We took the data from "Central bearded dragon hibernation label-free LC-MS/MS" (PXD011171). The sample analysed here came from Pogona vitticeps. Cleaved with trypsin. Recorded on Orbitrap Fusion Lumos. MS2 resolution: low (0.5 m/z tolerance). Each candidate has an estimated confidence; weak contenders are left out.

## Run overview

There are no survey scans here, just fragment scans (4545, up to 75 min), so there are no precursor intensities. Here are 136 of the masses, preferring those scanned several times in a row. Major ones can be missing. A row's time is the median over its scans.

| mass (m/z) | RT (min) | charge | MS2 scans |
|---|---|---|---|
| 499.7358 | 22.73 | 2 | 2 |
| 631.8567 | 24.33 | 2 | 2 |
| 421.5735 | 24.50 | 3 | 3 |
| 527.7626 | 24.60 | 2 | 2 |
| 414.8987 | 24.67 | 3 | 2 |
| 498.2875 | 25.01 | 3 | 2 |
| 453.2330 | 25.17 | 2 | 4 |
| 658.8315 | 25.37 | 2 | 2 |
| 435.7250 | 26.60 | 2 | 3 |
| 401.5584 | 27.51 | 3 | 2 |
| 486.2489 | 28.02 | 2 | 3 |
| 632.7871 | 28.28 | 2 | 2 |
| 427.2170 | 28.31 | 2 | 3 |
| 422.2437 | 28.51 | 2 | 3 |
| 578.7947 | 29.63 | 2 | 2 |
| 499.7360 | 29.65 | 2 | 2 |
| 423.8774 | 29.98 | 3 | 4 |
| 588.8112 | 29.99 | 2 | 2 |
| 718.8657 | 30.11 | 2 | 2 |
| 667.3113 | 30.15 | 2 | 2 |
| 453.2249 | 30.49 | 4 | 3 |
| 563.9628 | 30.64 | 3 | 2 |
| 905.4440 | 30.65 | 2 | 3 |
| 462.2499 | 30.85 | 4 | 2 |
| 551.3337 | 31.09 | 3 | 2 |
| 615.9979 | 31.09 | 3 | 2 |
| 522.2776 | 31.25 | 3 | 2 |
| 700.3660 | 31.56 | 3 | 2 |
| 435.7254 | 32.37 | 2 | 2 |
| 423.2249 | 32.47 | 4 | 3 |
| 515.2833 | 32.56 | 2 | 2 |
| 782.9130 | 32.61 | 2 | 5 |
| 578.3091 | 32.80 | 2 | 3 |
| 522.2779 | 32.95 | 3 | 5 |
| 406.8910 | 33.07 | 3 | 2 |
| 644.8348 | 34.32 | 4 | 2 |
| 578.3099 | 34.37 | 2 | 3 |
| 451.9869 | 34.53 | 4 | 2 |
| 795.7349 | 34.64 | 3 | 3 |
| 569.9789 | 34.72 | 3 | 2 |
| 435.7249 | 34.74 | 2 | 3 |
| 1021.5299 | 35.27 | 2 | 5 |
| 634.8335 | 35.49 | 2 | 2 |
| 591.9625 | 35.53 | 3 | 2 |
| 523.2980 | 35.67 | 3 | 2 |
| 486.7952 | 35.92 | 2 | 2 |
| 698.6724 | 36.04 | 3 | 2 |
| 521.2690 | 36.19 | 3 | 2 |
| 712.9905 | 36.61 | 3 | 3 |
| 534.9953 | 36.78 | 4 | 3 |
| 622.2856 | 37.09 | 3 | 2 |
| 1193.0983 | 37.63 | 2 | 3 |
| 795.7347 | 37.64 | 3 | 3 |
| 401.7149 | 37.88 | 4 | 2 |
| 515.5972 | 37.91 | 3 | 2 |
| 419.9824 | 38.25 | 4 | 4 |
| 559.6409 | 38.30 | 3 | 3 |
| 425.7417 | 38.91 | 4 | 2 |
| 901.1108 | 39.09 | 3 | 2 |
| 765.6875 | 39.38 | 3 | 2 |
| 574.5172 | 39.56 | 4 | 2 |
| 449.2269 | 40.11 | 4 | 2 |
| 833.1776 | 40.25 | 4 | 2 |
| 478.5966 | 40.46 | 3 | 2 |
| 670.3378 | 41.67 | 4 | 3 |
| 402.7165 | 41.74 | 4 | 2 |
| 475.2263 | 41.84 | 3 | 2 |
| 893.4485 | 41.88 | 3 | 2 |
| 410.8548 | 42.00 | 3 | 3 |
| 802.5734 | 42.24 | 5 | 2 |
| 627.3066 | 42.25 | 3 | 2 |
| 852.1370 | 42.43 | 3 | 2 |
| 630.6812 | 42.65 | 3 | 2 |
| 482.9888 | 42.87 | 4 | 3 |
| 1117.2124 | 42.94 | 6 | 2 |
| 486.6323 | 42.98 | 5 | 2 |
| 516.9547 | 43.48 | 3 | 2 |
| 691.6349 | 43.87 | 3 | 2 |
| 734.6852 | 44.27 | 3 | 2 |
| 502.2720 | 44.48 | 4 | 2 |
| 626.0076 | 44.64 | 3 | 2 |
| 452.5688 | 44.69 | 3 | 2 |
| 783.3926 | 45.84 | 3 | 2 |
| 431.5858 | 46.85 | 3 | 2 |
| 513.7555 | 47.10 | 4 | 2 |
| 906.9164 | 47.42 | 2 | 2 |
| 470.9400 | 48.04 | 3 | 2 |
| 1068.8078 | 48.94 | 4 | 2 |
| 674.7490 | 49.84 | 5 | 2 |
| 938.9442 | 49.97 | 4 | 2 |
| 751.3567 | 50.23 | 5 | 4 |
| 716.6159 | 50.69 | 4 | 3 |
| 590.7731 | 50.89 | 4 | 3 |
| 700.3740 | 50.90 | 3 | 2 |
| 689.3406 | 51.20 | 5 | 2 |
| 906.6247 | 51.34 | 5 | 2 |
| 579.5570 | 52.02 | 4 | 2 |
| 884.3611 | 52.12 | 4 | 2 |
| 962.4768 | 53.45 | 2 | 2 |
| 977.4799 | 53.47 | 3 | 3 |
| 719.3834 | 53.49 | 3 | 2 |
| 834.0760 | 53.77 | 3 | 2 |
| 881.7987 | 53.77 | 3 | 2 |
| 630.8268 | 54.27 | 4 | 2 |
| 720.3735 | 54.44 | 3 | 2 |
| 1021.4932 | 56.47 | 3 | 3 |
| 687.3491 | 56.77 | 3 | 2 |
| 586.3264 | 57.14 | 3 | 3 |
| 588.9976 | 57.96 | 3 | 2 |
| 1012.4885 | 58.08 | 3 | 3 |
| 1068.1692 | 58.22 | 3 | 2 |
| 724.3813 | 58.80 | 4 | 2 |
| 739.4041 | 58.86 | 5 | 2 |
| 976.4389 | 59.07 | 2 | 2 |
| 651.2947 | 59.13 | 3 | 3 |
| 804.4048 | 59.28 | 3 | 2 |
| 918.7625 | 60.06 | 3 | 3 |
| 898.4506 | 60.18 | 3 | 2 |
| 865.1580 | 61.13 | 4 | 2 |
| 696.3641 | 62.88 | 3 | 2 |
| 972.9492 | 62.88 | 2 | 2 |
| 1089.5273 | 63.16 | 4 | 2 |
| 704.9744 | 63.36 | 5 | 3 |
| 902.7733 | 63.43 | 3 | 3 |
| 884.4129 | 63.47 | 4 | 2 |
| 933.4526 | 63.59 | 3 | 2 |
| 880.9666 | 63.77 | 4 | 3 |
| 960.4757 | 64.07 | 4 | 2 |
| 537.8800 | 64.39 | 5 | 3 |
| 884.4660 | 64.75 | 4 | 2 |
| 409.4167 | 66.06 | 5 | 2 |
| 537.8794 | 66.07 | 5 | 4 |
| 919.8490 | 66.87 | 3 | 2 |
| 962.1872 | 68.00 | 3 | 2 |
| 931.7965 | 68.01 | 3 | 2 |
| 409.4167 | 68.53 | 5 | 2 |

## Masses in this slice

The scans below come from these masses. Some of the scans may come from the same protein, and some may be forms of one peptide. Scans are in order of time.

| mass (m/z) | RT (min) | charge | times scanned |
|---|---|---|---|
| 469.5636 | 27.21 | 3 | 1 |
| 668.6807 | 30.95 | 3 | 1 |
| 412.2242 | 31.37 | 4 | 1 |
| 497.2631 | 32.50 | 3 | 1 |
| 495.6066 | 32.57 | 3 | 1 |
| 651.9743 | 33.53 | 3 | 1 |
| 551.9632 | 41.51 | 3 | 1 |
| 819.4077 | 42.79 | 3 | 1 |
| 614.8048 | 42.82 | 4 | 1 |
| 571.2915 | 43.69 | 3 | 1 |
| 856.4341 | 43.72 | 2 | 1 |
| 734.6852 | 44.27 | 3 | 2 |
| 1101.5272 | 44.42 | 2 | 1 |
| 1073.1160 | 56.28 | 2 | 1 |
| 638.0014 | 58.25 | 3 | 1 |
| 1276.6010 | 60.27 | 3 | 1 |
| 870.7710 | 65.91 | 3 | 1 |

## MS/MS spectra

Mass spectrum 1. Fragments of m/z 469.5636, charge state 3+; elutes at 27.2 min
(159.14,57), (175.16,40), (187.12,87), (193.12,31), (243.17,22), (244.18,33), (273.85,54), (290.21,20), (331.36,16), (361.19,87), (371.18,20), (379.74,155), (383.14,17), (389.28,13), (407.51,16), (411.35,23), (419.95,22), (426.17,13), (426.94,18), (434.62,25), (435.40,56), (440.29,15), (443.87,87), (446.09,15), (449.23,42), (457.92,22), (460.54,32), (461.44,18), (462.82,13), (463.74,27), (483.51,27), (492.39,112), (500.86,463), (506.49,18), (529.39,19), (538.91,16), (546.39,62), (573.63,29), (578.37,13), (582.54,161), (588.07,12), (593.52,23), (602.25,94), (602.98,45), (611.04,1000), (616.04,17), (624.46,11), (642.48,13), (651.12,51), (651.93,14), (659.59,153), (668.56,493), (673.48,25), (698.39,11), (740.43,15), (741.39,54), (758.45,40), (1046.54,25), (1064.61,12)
Matched peaks:
175.16: y1 +R
546.39: y4 +SKR
273.85: y4^2
758.45: y6 +PD
379.74: y6^2
443.87: y7^2 +Q
500.86: y8^2 +N
582.54: y9^2 +Y
611.04: y10^2 +G
668.56: y11^2 +D
187.12: b2 +AD
244.18: b3 +G
741.39: y6-17
659.59: y11-18^2
159.14: a2
602.25: y10-17^2 or y10-18^2
463.74: parent-18^3
Sequence: ADGYNQPDSKRR
Confidence: near certain
From: Heterogeneous nuclear ribonucleoprotein R isoform X2 (HNRNPR, A0A6J0V3S8)

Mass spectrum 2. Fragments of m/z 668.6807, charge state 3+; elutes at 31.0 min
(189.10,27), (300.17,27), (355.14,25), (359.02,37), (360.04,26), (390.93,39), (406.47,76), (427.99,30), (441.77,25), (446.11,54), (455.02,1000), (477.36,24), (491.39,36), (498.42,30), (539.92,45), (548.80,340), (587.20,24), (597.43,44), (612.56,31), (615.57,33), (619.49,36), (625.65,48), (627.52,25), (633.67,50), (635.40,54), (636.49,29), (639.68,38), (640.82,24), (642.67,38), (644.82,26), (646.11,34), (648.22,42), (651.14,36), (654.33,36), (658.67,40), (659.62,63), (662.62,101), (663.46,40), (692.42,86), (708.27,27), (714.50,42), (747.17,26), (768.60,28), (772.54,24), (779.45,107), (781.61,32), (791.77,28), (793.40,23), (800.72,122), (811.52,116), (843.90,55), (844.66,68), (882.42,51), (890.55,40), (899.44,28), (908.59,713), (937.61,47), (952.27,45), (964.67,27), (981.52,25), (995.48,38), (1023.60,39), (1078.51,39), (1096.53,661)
Matched peaks:
714.50: y6
811.52: y7 +P
908.59: y8 +P
455.02: y8^2
1023.60: y9 +D
800.72: y14^2
189.10: b2 +TS
882.42: b8
981.52: b9 +V
491.39: b9^2
1096.53: b10 +D
548.80: b10^2
890.55: y8-18
300.17: b3-18
1078.51: b10-18
662.62: parent-18^3
Sequence: TSESPSRHVDPPVQRSPK
Confidence: near certain
From: Septin-9 isoform X1 (SEPTIN9, A0A6J0T3T9)

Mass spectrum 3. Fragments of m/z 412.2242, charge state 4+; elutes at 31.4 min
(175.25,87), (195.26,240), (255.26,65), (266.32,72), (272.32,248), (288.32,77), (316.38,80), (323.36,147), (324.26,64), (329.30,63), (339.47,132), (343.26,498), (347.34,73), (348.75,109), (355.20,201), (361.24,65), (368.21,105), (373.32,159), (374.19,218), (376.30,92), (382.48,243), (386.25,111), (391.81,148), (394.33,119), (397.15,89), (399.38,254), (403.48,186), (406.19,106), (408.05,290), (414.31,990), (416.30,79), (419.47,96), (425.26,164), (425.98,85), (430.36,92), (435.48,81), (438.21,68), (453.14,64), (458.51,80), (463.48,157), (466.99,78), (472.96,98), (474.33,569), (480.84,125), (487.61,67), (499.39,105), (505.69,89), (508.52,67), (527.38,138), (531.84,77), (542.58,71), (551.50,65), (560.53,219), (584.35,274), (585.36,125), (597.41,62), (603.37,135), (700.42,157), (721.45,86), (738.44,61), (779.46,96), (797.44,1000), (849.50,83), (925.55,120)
Matched peaks:
175.25: y1 +R
272.32: y2 +P
373.32: y3 +T
474.33: y4 +T
603.37: y5 +E
700.42: y6 +P
797.44: y7 +P
399.38: y7^2
925.55: y8 +K
463.48: y8^2
531.84: y9^2 +H
560.53: y10^2 +G
343.26: b3 +RAD
414.31: b4 +A
527.38: b5 +L
584.35: b6 +G
721.45: b7 +H
361.24: b7^2
849.50: b8 +K
425.26: b8^2
255.26: y2-17
551.50: y10-18^2
416.30: b8-18^2
499.39: a5
355.20: y9^3 or y3-18
408.05: parent-18^4
Sequence: RADALGHKPPETTPR
Confidence: near certain
From: Septin-9 isoform X1 (SEPTIN9, A0A6J0T3T9)

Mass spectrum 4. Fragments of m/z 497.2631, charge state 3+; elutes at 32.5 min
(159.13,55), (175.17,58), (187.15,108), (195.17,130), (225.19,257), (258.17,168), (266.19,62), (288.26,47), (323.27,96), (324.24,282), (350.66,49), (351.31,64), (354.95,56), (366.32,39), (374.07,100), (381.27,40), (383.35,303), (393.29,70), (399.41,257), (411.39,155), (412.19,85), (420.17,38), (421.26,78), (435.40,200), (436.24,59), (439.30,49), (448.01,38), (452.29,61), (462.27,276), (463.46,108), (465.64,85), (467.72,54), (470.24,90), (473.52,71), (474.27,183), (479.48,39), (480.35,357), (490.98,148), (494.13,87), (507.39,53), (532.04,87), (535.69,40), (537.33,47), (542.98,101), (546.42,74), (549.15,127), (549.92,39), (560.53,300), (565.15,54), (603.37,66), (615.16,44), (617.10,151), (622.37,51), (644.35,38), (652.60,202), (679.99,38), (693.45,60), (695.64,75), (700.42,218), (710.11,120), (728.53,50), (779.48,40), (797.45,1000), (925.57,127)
Against scan 3, this peptide measures about 156.10 Da lighter. Recurring here: that scan's y4, y5, y6, y7, y7^2, y8, y9^2 and y10^2. Shifted by that mass: that scan's b3 to 187.15 (b2 here), b4 to 258.17 (b3 here), b8 to 693.45 (b7 here).
Matched peaks:
175.17: y1 +R
474.27: y4 +TTP
603.37: y5 +E
700.42: y6 +P
797.45: y7 +P
399.41: y7^2
925.57: y8 +K
532.04: y9^2 +H
560.53: y10^2 +G
374.07: y10^3
617.10: y11^2 +L
652.60: y12^2 +A
710.11: y13^2 +D
187.15: b2 +AD
258.17: b3 +A
693.45: b7
779.48: y7-18
159.13: a2
537.33: a6
435.40: b9-18^2 or y12^3
Sequence: ADALGHKPPETTPR
Confidence: near certain
From: Septin-9 isoform X1 (SEPTIN9, A0A6J0T3T9)

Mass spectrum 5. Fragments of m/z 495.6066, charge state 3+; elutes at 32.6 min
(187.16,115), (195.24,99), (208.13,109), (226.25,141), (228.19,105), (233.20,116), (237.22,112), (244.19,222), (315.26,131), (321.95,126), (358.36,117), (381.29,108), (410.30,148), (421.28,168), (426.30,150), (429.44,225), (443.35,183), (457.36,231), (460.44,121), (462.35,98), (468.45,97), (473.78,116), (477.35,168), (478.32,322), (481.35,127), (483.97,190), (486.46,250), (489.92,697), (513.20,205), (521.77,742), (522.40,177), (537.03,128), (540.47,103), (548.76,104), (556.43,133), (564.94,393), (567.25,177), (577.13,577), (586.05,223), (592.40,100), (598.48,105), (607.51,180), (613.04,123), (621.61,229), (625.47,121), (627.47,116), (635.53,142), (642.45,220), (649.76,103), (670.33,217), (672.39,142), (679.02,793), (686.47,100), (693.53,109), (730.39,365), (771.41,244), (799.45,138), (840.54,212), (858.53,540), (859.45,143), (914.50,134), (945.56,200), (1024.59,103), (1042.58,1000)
Matched peaks:
244.19: y2 +PK
642.45: y5 +ERI
321.95: y5^2
771.41: y6 +E
858.53: y7 +S
945.56: y8 +S
1042.58: y9 +P
521.77: y9^2
586.05: y10^2 +Q
635.53: y11^2 +V
679.02: y12^2 +S
315.26: b3 +KSV
443.35: b4 +Q
627.47: b6 +PS
564.94: b10^2
621.61: b11^2 +I
426.30: b4-17
489.92: parent-18^3
859.45: y7 isotope
Sequence: KSVQPSSEERIPK
Confidence: near certain
From: Septin-9 isoform X1 (SEPTIN9, A0A6J0T3T9)

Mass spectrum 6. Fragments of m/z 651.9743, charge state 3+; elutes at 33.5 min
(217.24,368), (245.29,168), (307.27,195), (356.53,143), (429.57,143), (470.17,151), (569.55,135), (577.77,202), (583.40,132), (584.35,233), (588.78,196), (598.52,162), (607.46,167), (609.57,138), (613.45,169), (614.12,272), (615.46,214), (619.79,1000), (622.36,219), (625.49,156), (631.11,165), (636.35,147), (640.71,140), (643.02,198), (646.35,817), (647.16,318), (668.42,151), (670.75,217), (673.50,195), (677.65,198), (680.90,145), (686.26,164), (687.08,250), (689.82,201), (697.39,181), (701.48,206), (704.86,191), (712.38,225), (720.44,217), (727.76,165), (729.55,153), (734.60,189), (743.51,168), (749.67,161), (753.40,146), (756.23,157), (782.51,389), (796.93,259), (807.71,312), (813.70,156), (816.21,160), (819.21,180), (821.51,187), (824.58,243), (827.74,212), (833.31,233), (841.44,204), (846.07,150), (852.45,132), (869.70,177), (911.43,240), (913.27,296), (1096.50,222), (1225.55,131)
Matched peaks:
307.27: y2 +C[Carbamidomethyl]K
470.17: y3 +Y
583.40: y4 +L
782.51: y6 +AQ
911.43: y7 +E
1096.50: y9 +GQ
1225.55: y10 +E
670.75: y11^2 +N
615.46: b5
729.55: b6 +N
622.36: b11^2
686.26: b12^2 +Q
824.58: b14^2 +LY
712.38: b6-17
841.44: b7-17
613.45: y10^2 or b11-18^2
646.35: parent-18^3
Sequence: RSENKNEGQEAQLYC[Carbamidomethyl]K
Confidence: near certain
From: Neuroplastin isoform X2 (NPTN, A0A6J0UML2)

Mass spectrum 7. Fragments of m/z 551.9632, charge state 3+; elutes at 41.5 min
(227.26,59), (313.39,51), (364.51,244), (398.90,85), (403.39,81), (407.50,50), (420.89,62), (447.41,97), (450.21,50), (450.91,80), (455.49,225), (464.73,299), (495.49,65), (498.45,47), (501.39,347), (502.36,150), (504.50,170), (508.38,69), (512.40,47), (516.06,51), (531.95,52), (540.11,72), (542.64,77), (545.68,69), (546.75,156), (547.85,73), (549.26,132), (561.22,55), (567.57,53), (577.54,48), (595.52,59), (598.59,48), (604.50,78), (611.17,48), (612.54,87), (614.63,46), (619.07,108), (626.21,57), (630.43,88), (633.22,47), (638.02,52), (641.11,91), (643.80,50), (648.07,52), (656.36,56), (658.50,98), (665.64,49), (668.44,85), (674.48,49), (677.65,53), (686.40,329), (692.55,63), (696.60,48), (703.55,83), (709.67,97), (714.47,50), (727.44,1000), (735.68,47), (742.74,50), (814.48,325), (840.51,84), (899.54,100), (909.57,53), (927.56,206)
Matched peaks:
501.39: y4
630.43: y5 +E
727.44: y6 +P
364.51: y6^2
840.51: y7 +I
420.89: y7^2
403.39: b3 +RMD
686.40: b6 +VPS
814.48: b7 +K
927.56: b8 +I
464.73: b8^2
398.90: b7-18^2
909.57: b8-18
455.49: b8-18^2
Sequence: RMDVPSKIPEPTQR
Confidence: near certain
From: Septin-9 isoform X1 (SEPTIN9, A0A6J0T3T9)

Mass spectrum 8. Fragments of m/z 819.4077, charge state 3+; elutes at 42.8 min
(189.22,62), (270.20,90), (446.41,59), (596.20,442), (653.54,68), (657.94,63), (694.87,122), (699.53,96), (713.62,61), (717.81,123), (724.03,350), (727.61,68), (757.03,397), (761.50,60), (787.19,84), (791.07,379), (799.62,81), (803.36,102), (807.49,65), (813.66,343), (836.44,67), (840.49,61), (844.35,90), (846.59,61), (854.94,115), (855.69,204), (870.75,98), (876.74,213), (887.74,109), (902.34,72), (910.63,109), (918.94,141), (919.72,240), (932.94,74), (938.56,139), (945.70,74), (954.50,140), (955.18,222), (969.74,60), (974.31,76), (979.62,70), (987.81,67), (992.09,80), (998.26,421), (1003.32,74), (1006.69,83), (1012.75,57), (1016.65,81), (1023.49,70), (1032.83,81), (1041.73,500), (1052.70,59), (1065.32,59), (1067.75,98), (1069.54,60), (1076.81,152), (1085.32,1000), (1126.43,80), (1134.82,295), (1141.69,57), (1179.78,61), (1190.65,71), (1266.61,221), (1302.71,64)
Matched peaks:
446.41: y4
919.72: y8
1190.65: y11 +LGT
596.20: y11^2
653.54: y12^2 +D
717.81: y13^2 +Q
791.07: y14^2 +F
854.94: y15^2 +K
918.94: y16^2 +Q
954.50: y17^2 +A
998.26: y18^2 +S
1041.73: y19^2 +S
1085.32: y20^2 +S
724.03: y20^3
1134.82: y21^2 +V
757.03: y21^3
189.22: b2 +ST
876.74: b9
1266.61: b12 +FQD
1141.69: b22^2
945.70: y17-18^2
1032.83: y19-18^2
270.20: b3-18
813.66: parent-18^3
Sequence: STVSSSAQKFQDLGTRTSESPSR
Confidence: near certain
From: Septin-9 isoform X1 (SEPTIN9, A0A6J0T3T9)

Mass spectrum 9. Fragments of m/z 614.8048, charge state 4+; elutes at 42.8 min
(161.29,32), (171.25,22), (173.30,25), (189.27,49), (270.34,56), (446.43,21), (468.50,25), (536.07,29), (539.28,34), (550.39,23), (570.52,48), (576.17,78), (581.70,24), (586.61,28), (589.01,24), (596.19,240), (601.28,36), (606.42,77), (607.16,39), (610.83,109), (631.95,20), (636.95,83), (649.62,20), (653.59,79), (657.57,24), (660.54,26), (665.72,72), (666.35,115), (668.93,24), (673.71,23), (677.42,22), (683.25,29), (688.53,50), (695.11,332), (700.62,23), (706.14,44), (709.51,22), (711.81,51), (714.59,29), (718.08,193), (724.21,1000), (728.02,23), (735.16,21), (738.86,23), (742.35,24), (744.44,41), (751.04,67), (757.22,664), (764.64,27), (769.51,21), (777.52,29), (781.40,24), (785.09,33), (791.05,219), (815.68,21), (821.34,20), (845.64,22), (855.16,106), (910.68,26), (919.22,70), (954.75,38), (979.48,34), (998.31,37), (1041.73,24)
Same neutral mass as scan 8, in a different charge state and at about the same time. The peaks in common include scan 8's y11^2, y14^2 and y15^2.
Matched peaks:
596.19: y11^2
791.05: y14^2 +FQD
855.16: y15^2 +K
636.95: y17^3 +AQ
695.11: y19^3 +SS
769.51: b15^2
Sequence: STVSSSAQKFQDLGTRTSESPSR
Confidence: near certain
From: Septin-9 isoform X1 (SEPTIN9, A0A6J0T3T9)

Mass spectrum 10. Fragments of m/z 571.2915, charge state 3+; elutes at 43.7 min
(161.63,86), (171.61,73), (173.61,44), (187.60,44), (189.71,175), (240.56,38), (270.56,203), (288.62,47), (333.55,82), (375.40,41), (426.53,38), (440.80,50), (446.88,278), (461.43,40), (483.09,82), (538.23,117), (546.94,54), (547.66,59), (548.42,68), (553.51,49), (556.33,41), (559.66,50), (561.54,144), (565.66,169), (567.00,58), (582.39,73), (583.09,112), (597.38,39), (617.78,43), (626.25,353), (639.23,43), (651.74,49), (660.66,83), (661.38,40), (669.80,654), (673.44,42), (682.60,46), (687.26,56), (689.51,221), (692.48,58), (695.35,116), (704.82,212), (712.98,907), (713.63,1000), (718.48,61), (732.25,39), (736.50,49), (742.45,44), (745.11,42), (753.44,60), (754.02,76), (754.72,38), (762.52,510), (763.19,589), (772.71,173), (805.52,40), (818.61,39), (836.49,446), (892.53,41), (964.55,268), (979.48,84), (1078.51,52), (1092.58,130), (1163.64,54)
Compared with scan 8, this peptide measures about 744.35 Da lighter. Moved by the same mass, divided by the ion's charge: that scan's y15^2 to 483.09 (y8^2 here), y16^2 to 546.94 (y9^2 here), y17^2 to 582.39 (y10^2 here), y18^2 to 626.25 (y11^2 here), y19^2 to 669.80 (y12^2 here).
Matched peaks:
333.55: y3 +GTR
561.54: y5 +DL
689.51: y6 +Q
836.49: y7 +F
964.55: y8 +K
483.09: y8^2
1092.58: y9 +Q
546.94: y9^2
1163.64: y10 +A
582.39: y10^2
626.25: y11^2 +S
669.80: y12^2 +S
446.88: y12^3
712.98: y13^2 +S
762.52: y14^2 +V
375.40: b4
818.61: y7-18
660.66: y12-18^2
538.23: y9-18^2 or y9-17^2
565.66: parent-18^3
Sequence: STVSSSAQKFQDLGTR
Confidence: near certain
From: Septin-9 isoform X1 (SEPTIN9, A0A6J0T3T9)

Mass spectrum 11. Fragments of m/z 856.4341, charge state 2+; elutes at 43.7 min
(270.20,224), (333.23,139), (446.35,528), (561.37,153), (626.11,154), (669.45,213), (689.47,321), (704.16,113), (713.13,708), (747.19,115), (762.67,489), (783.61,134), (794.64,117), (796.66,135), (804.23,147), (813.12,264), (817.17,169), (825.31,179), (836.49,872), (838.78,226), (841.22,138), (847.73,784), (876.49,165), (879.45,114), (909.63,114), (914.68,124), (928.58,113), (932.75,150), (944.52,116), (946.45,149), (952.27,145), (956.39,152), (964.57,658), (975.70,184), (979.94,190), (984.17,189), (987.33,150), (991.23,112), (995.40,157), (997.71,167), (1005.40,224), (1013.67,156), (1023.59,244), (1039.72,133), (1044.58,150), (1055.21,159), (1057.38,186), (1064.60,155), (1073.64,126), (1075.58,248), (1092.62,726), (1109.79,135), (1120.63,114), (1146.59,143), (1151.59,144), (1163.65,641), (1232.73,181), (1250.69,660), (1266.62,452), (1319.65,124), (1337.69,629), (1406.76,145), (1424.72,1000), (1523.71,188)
Same neutral mass as scan 10, at another charge and at about the same time. The peaks in common include scan 10's y7, y8, y9, y10, y11^2, y12^2, y13^2 and y14^2.
Matched peaks:
333.23: y3 +GTR
446.35: y4 +L
561.37: y5 +D
689.47: y6 +Q
836.49: y7 +F
964.57: y8 +K
1092.62: y9 +Q
1163.65: y10 +A
1250.69: y11 +S
626.11: y11^2
1337.69: y12 +S
669.45: y12^2
1424.72: y13 +S
713.13: y13^2
1523.71: y14 +V
762.67: y14^2
813.12: y15^2 +T
876.49: b9
1023.59: b10 +F
1151.59: b11 +Q
1266.62: b12 +D
1075.58: y9-17
1146.59: y10-17
1406.76: y13-18
270.20: b3-18
847.73: parent-18^2
Sequence: STVSSSAQKFQDLGTR
Confidence: near certain
From: Septin-9 isoform X1 (SEPTIN9, A0A6J0T3T9)

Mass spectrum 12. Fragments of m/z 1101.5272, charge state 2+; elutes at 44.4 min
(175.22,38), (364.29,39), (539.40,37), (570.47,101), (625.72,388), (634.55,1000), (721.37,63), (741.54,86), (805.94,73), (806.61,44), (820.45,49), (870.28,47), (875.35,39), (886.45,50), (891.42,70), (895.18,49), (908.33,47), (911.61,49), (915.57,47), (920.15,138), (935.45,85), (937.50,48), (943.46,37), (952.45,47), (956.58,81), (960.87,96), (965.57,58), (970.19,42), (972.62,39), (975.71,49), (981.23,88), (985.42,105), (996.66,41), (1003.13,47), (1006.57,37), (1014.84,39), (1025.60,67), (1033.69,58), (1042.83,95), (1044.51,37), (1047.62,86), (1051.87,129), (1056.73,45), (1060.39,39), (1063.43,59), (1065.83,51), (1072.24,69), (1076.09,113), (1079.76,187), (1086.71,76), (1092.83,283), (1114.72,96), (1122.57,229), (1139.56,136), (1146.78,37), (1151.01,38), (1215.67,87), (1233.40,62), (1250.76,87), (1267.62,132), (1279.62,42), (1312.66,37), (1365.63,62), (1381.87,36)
Matched peaks:
175.22: y1 +R
1042.83: y9
1139.56: y10 +P
570.47: y10^2
1267.62: y11 +Q
634.55: y11^2
741.54: y13^2 +VD
805.94: y14^2 +E
920.15: y16^2 +VE
364.29: b3 +SFE
721.37: b6 +VEE
820.45: b7 +V
935.45: b8 +D
1063.43: b9 +Q
539.40: y4-17
1025.60: y9-17
1122.57: y10-17
1250.76: y11-17
625.72: y11-18^2
1365.63: y12-17
1092.83: parent-18^2
Sequence: SFEVEEVDQPPNSSTPQRR
Confidence: near certain
From: Septin-9 isoform X1 (SEPTIN9, A0A6J0T3T9)

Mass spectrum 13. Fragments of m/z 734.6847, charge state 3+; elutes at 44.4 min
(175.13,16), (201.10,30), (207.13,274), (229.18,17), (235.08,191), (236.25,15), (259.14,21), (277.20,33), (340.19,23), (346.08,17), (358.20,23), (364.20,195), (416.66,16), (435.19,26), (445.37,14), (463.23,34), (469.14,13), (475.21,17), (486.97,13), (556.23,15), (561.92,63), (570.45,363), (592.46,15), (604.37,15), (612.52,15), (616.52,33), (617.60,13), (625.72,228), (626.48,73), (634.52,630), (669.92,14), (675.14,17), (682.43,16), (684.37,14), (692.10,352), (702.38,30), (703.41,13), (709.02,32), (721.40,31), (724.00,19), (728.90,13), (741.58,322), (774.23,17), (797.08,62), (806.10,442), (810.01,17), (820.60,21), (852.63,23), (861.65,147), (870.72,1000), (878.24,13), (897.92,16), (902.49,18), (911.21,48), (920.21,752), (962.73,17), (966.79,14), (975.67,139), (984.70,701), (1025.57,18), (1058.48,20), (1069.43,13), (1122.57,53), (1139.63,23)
The same neutral mass as scan 12, at another charge and at about the same time. Recurring here: that scan's b6, b7, y10, y10^2, y11^2, y13^2, y14^2 and y16^2.
Matched peaks:
1139.63: y10
570.45: y10^2
634.52: y11^2 +Q
692.10: y12^2 +D
741.58: y13^2 +V
806.10: y14^2 +E
870.72: y15^2 +E
920.21: y16^2 +V
984.70: y17^2 +E
235.08: b2 +SF
364.20: b3 +E
463.23: b4 +V
721.40: b6 +EE
820.60: b7 +V
1122.57: y10-17
797.08: y14-18^2
861.65: y15-18^2
975.67: y17-18^2
207.13: a2
435.19: a4
625.72: y11-18^2 or y11-17^2
Sequence: SFEVEEVDQPPNSSTPQRR
Confidence: near certain
From: Septin-9 isoform X1 (SEPTIN9, A0A6J0T3T9)

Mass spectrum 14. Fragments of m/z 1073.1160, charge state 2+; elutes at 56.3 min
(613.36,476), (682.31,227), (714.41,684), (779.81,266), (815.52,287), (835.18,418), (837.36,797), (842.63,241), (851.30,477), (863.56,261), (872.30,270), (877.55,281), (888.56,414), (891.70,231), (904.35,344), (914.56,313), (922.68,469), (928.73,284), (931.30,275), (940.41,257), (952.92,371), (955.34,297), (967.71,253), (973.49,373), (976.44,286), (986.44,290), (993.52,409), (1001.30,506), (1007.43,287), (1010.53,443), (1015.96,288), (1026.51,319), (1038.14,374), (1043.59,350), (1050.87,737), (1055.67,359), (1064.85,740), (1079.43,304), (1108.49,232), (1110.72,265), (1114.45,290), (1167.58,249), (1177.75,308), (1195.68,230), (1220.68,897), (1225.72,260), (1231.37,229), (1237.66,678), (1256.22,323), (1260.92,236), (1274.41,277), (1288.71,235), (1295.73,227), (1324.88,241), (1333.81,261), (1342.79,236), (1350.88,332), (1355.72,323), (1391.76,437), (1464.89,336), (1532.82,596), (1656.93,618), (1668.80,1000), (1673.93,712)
Matched peaks:
613.36: y5
1237.66: y10
1350.88: y11 +I
1673.93: y14 +PIL
682.31: b7
1532.82: b14
815.52: b15^2 +P
993.52: y8-18
Sequence: SIVATPILIPENQRPPFPR
Confidence: near certain
From: Cadherin-13 (CDH13, A0A6J0UAB1)

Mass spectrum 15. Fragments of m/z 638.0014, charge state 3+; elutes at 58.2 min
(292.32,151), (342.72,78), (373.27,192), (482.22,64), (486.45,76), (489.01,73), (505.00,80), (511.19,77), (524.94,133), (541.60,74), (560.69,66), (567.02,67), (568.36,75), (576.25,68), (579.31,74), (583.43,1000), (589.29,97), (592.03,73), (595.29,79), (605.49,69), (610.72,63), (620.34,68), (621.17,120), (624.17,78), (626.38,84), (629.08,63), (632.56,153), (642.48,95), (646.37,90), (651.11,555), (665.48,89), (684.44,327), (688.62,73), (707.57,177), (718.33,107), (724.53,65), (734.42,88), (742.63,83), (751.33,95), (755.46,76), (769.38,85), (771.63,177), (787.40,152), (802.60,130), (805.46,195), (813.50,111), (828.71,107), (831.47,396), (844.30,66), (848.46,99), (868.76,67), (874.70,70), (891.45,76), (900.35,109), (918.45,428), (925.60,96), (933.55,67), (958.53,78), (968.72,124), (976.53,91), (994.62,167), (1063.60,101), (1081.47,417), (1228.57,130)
Matched peaks:
373.27: y3 +PTR
486.45: y4 +I
583.43: y5 +P
292.32: y5^2
684.44: y6 +T
342.72: y6^2
831.47: y7 +F
994.62: y8 +Y
589.29: b5
718.33: b6 +E
805.46: b7 +S
918.45: b8 +L
1081.47: b9 +Y
1228.57: b10 +F
665.48: b11^2 +T
813.50: y7-18
976.53: y8-18
787.40: b7-18
Sequence: KMESLESLYFTPIPTR
Confidence: near certain
From: Nuclear mitotic apparatus protein 1 isoform X1 (NUMA1, A0ABM5FVN3)

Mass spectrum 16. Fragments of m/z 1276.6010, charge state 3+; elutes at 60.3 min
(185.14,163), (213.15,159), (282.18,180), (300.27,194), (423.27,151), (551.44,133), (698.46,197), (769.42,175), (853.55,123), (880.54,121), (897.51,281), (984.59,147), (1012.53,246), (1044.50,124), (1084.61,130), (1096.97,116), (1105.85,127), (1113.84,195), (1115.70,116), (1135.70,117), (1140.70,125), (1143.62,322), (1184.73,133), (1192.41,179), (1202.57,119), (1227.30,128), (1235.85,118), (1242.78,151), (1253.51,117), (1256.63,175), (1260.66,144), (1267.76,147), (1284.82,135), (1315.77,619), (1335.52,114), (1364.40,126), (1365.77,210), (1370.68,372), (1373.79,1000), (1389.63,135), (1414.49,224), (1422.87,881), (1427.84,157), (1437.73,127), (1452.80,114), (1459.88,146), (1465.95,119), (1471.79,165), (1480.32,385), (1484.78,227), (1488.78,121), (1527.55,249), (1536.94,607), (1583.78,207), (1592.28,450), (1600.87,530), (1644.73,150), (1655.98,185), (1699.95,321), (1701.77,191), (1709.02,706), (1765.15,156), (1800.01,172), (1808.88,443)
Matched peaks:
423.27: y3 +YIK
551.44: y4 +Q
698.46: y5 +F
769.42: y6 +A
897.51: y7 +Q
1012.53: y8 +D
1143.62: y9 +M
1256.63: y10 +L
1370.68: y12 +GG
1484.78: y13 +N
1644.73: y14 +C[Carbamidomethyl]
1701.77: y15 +G
1113.84: y20^2
1192.41: y21^2 +R
1235.85: y22^2 +S
1315.77: y23^2 +C[Carbamidomethyl]
1422.87: y25^2 +VD
1765.15: y31^2
213.15: b2 +LV
300.27: b3 +S
984.59: b9
880.54: y7-17
1655.98: y29-18^2
282.18: b3-18
853.55: b8-18
1583.78: b14-18
185.14: a2
Sequence: LVSLSEQNLVDC[Carbamidomethyl]SRPEGNQGC[Carbamidomethyl]NGGLMDQAFQYIK
Confidence: near certain
From: Procathepsin L (CTSL, A0A6J0UL99)

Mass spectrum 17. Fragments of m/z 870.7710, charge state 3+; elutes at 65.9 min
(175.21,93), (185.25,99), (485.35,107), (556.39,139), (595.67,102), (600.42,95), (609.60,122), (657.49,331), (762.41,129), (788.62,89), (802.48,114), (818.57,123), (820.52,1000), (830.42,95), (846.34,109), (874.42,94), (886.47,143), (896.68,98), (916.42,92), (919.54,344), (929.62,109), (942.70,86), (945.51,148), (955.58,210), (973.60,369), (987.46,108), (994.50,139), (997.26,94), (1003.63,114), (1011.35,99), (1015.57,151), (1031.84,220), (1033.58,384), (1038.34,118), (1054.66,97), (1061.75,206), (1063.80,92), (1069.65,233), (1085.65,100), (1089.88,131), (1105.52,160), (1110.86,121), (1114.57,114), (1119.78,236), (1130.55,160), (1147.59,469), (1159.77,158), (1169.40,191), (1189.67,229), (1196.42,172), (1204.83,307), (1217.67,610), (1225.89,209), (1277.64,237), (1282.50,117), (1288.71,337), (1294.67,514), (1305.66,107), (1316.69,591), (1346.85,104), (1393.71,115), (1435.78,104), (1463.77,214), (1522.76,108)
Matched peaks:
175.21: y1 +R
485.35: y3 +YF
556.39: y4 +A
657.49: y5 +T
820.52: y6 +Y
919.54: y7 +V
1033.58: y8 +N
1147.59: y9 +N
1294.67: y10 +F
1393.71: y11 +V
1119.78: y18^2
1204.83: y20^2 +GI
886.47: b8
973.60: b9 +S
1217.67: b11 +PF
609.60: b11^2
1316.69: b12 +V
1463.77: b13 +F
846.34: b15^2 +NN
1063.80: b19^2
802.48: y6-18
1015.57: y8-18
1130.55: y9-17
1277.64: y10-17
1522.76: y12-18
955.58: b9-18
600.42: b11-18^2
945.51: a9
Sequence: TTGILDRESPFVFNNVYTAYFR
Confidence: near certain
From: Cadherin-13 (CDH13, A0A6J0UAB1)

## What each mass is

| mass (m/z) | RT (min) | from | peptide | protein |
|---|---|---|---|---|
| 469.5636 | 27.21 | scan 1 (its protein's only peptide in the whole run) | ADGYNQPDSKRR | HNRNPR (rests on one peptide) |
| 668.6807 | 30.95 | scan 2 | TSESPSRHVDPPVQRSPK | SEPTIN9 |
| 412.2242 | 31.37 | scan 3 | RADALGHKPPETTPR | SEPTIN9 |
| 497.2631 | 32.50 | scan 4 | ADALGHKPPETTPR | SEPTIN9 |
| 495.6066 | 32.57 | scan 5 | KSVQPSSEERIPK | SEPTIN9 |
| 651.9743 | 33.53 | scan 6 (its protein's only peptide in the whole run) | RSENKNEGQEAQLYC[Carbamidomethyl]K | NPTN (rests on one peptide) |
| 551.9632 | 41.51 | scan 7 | RMDVPSKIPEPTQR | SEPTIN9 |
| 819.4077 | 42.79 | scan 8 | STVSSSAQKFQDLGTRTSESPSR | SEPTIN9 |
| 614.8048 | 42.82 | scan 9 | STVSSSAQKFQDLGTRTSESPSR | SEPTIN9 |
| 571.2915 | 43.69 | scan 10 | STVSSSAQKFQDLGTR | SEPTIN9 |
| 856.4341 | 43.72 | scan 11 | STVSSSAQKFQDLGTR | SEPTIN9 |
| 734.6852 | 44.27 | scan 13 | SFEVEEVDQPPNSSTPQRR | SEPTIN9 |
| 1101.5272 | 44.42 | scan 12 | SFEVEEVDQPPNSSTPQRR | SEPTIN9 |
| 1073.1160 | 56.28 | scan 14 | SIVATPILIPENQRPPFPR | CDH13 |
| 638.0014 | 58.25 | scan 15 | KMESLESLYFTPIPTR | NUMA1 |
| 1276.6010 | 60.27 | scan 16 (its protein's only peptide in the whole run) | LVSLSEQNLVDC[Carbamidomethyl]SRPEGNQGC[Carbamidomethyl]NGGLMDQAFQYIK | CTSL (rests on one peptide) |
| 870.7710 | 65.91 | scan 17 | TTGILDRESPFVFNNVYTAYFR | CDH13 |

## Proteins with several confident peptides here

- Scans 2, 3, 4, 5, 7, 8, 9, 10, 11, 12 and 13: 8 peptides of Septin-9 isoform X1 (SEPTIN9, A0A6J0T3T9). These scans cover residues 31-49, 57-90, 136-150, 166-179 and 333-345 of its 594 residues.
- Scans 14 and 17: 2 peptides of Cadherin-13 (CDH13, A0A6J0UAB1). These scans cover residues 140-158 and 536-557 of its 712 residues.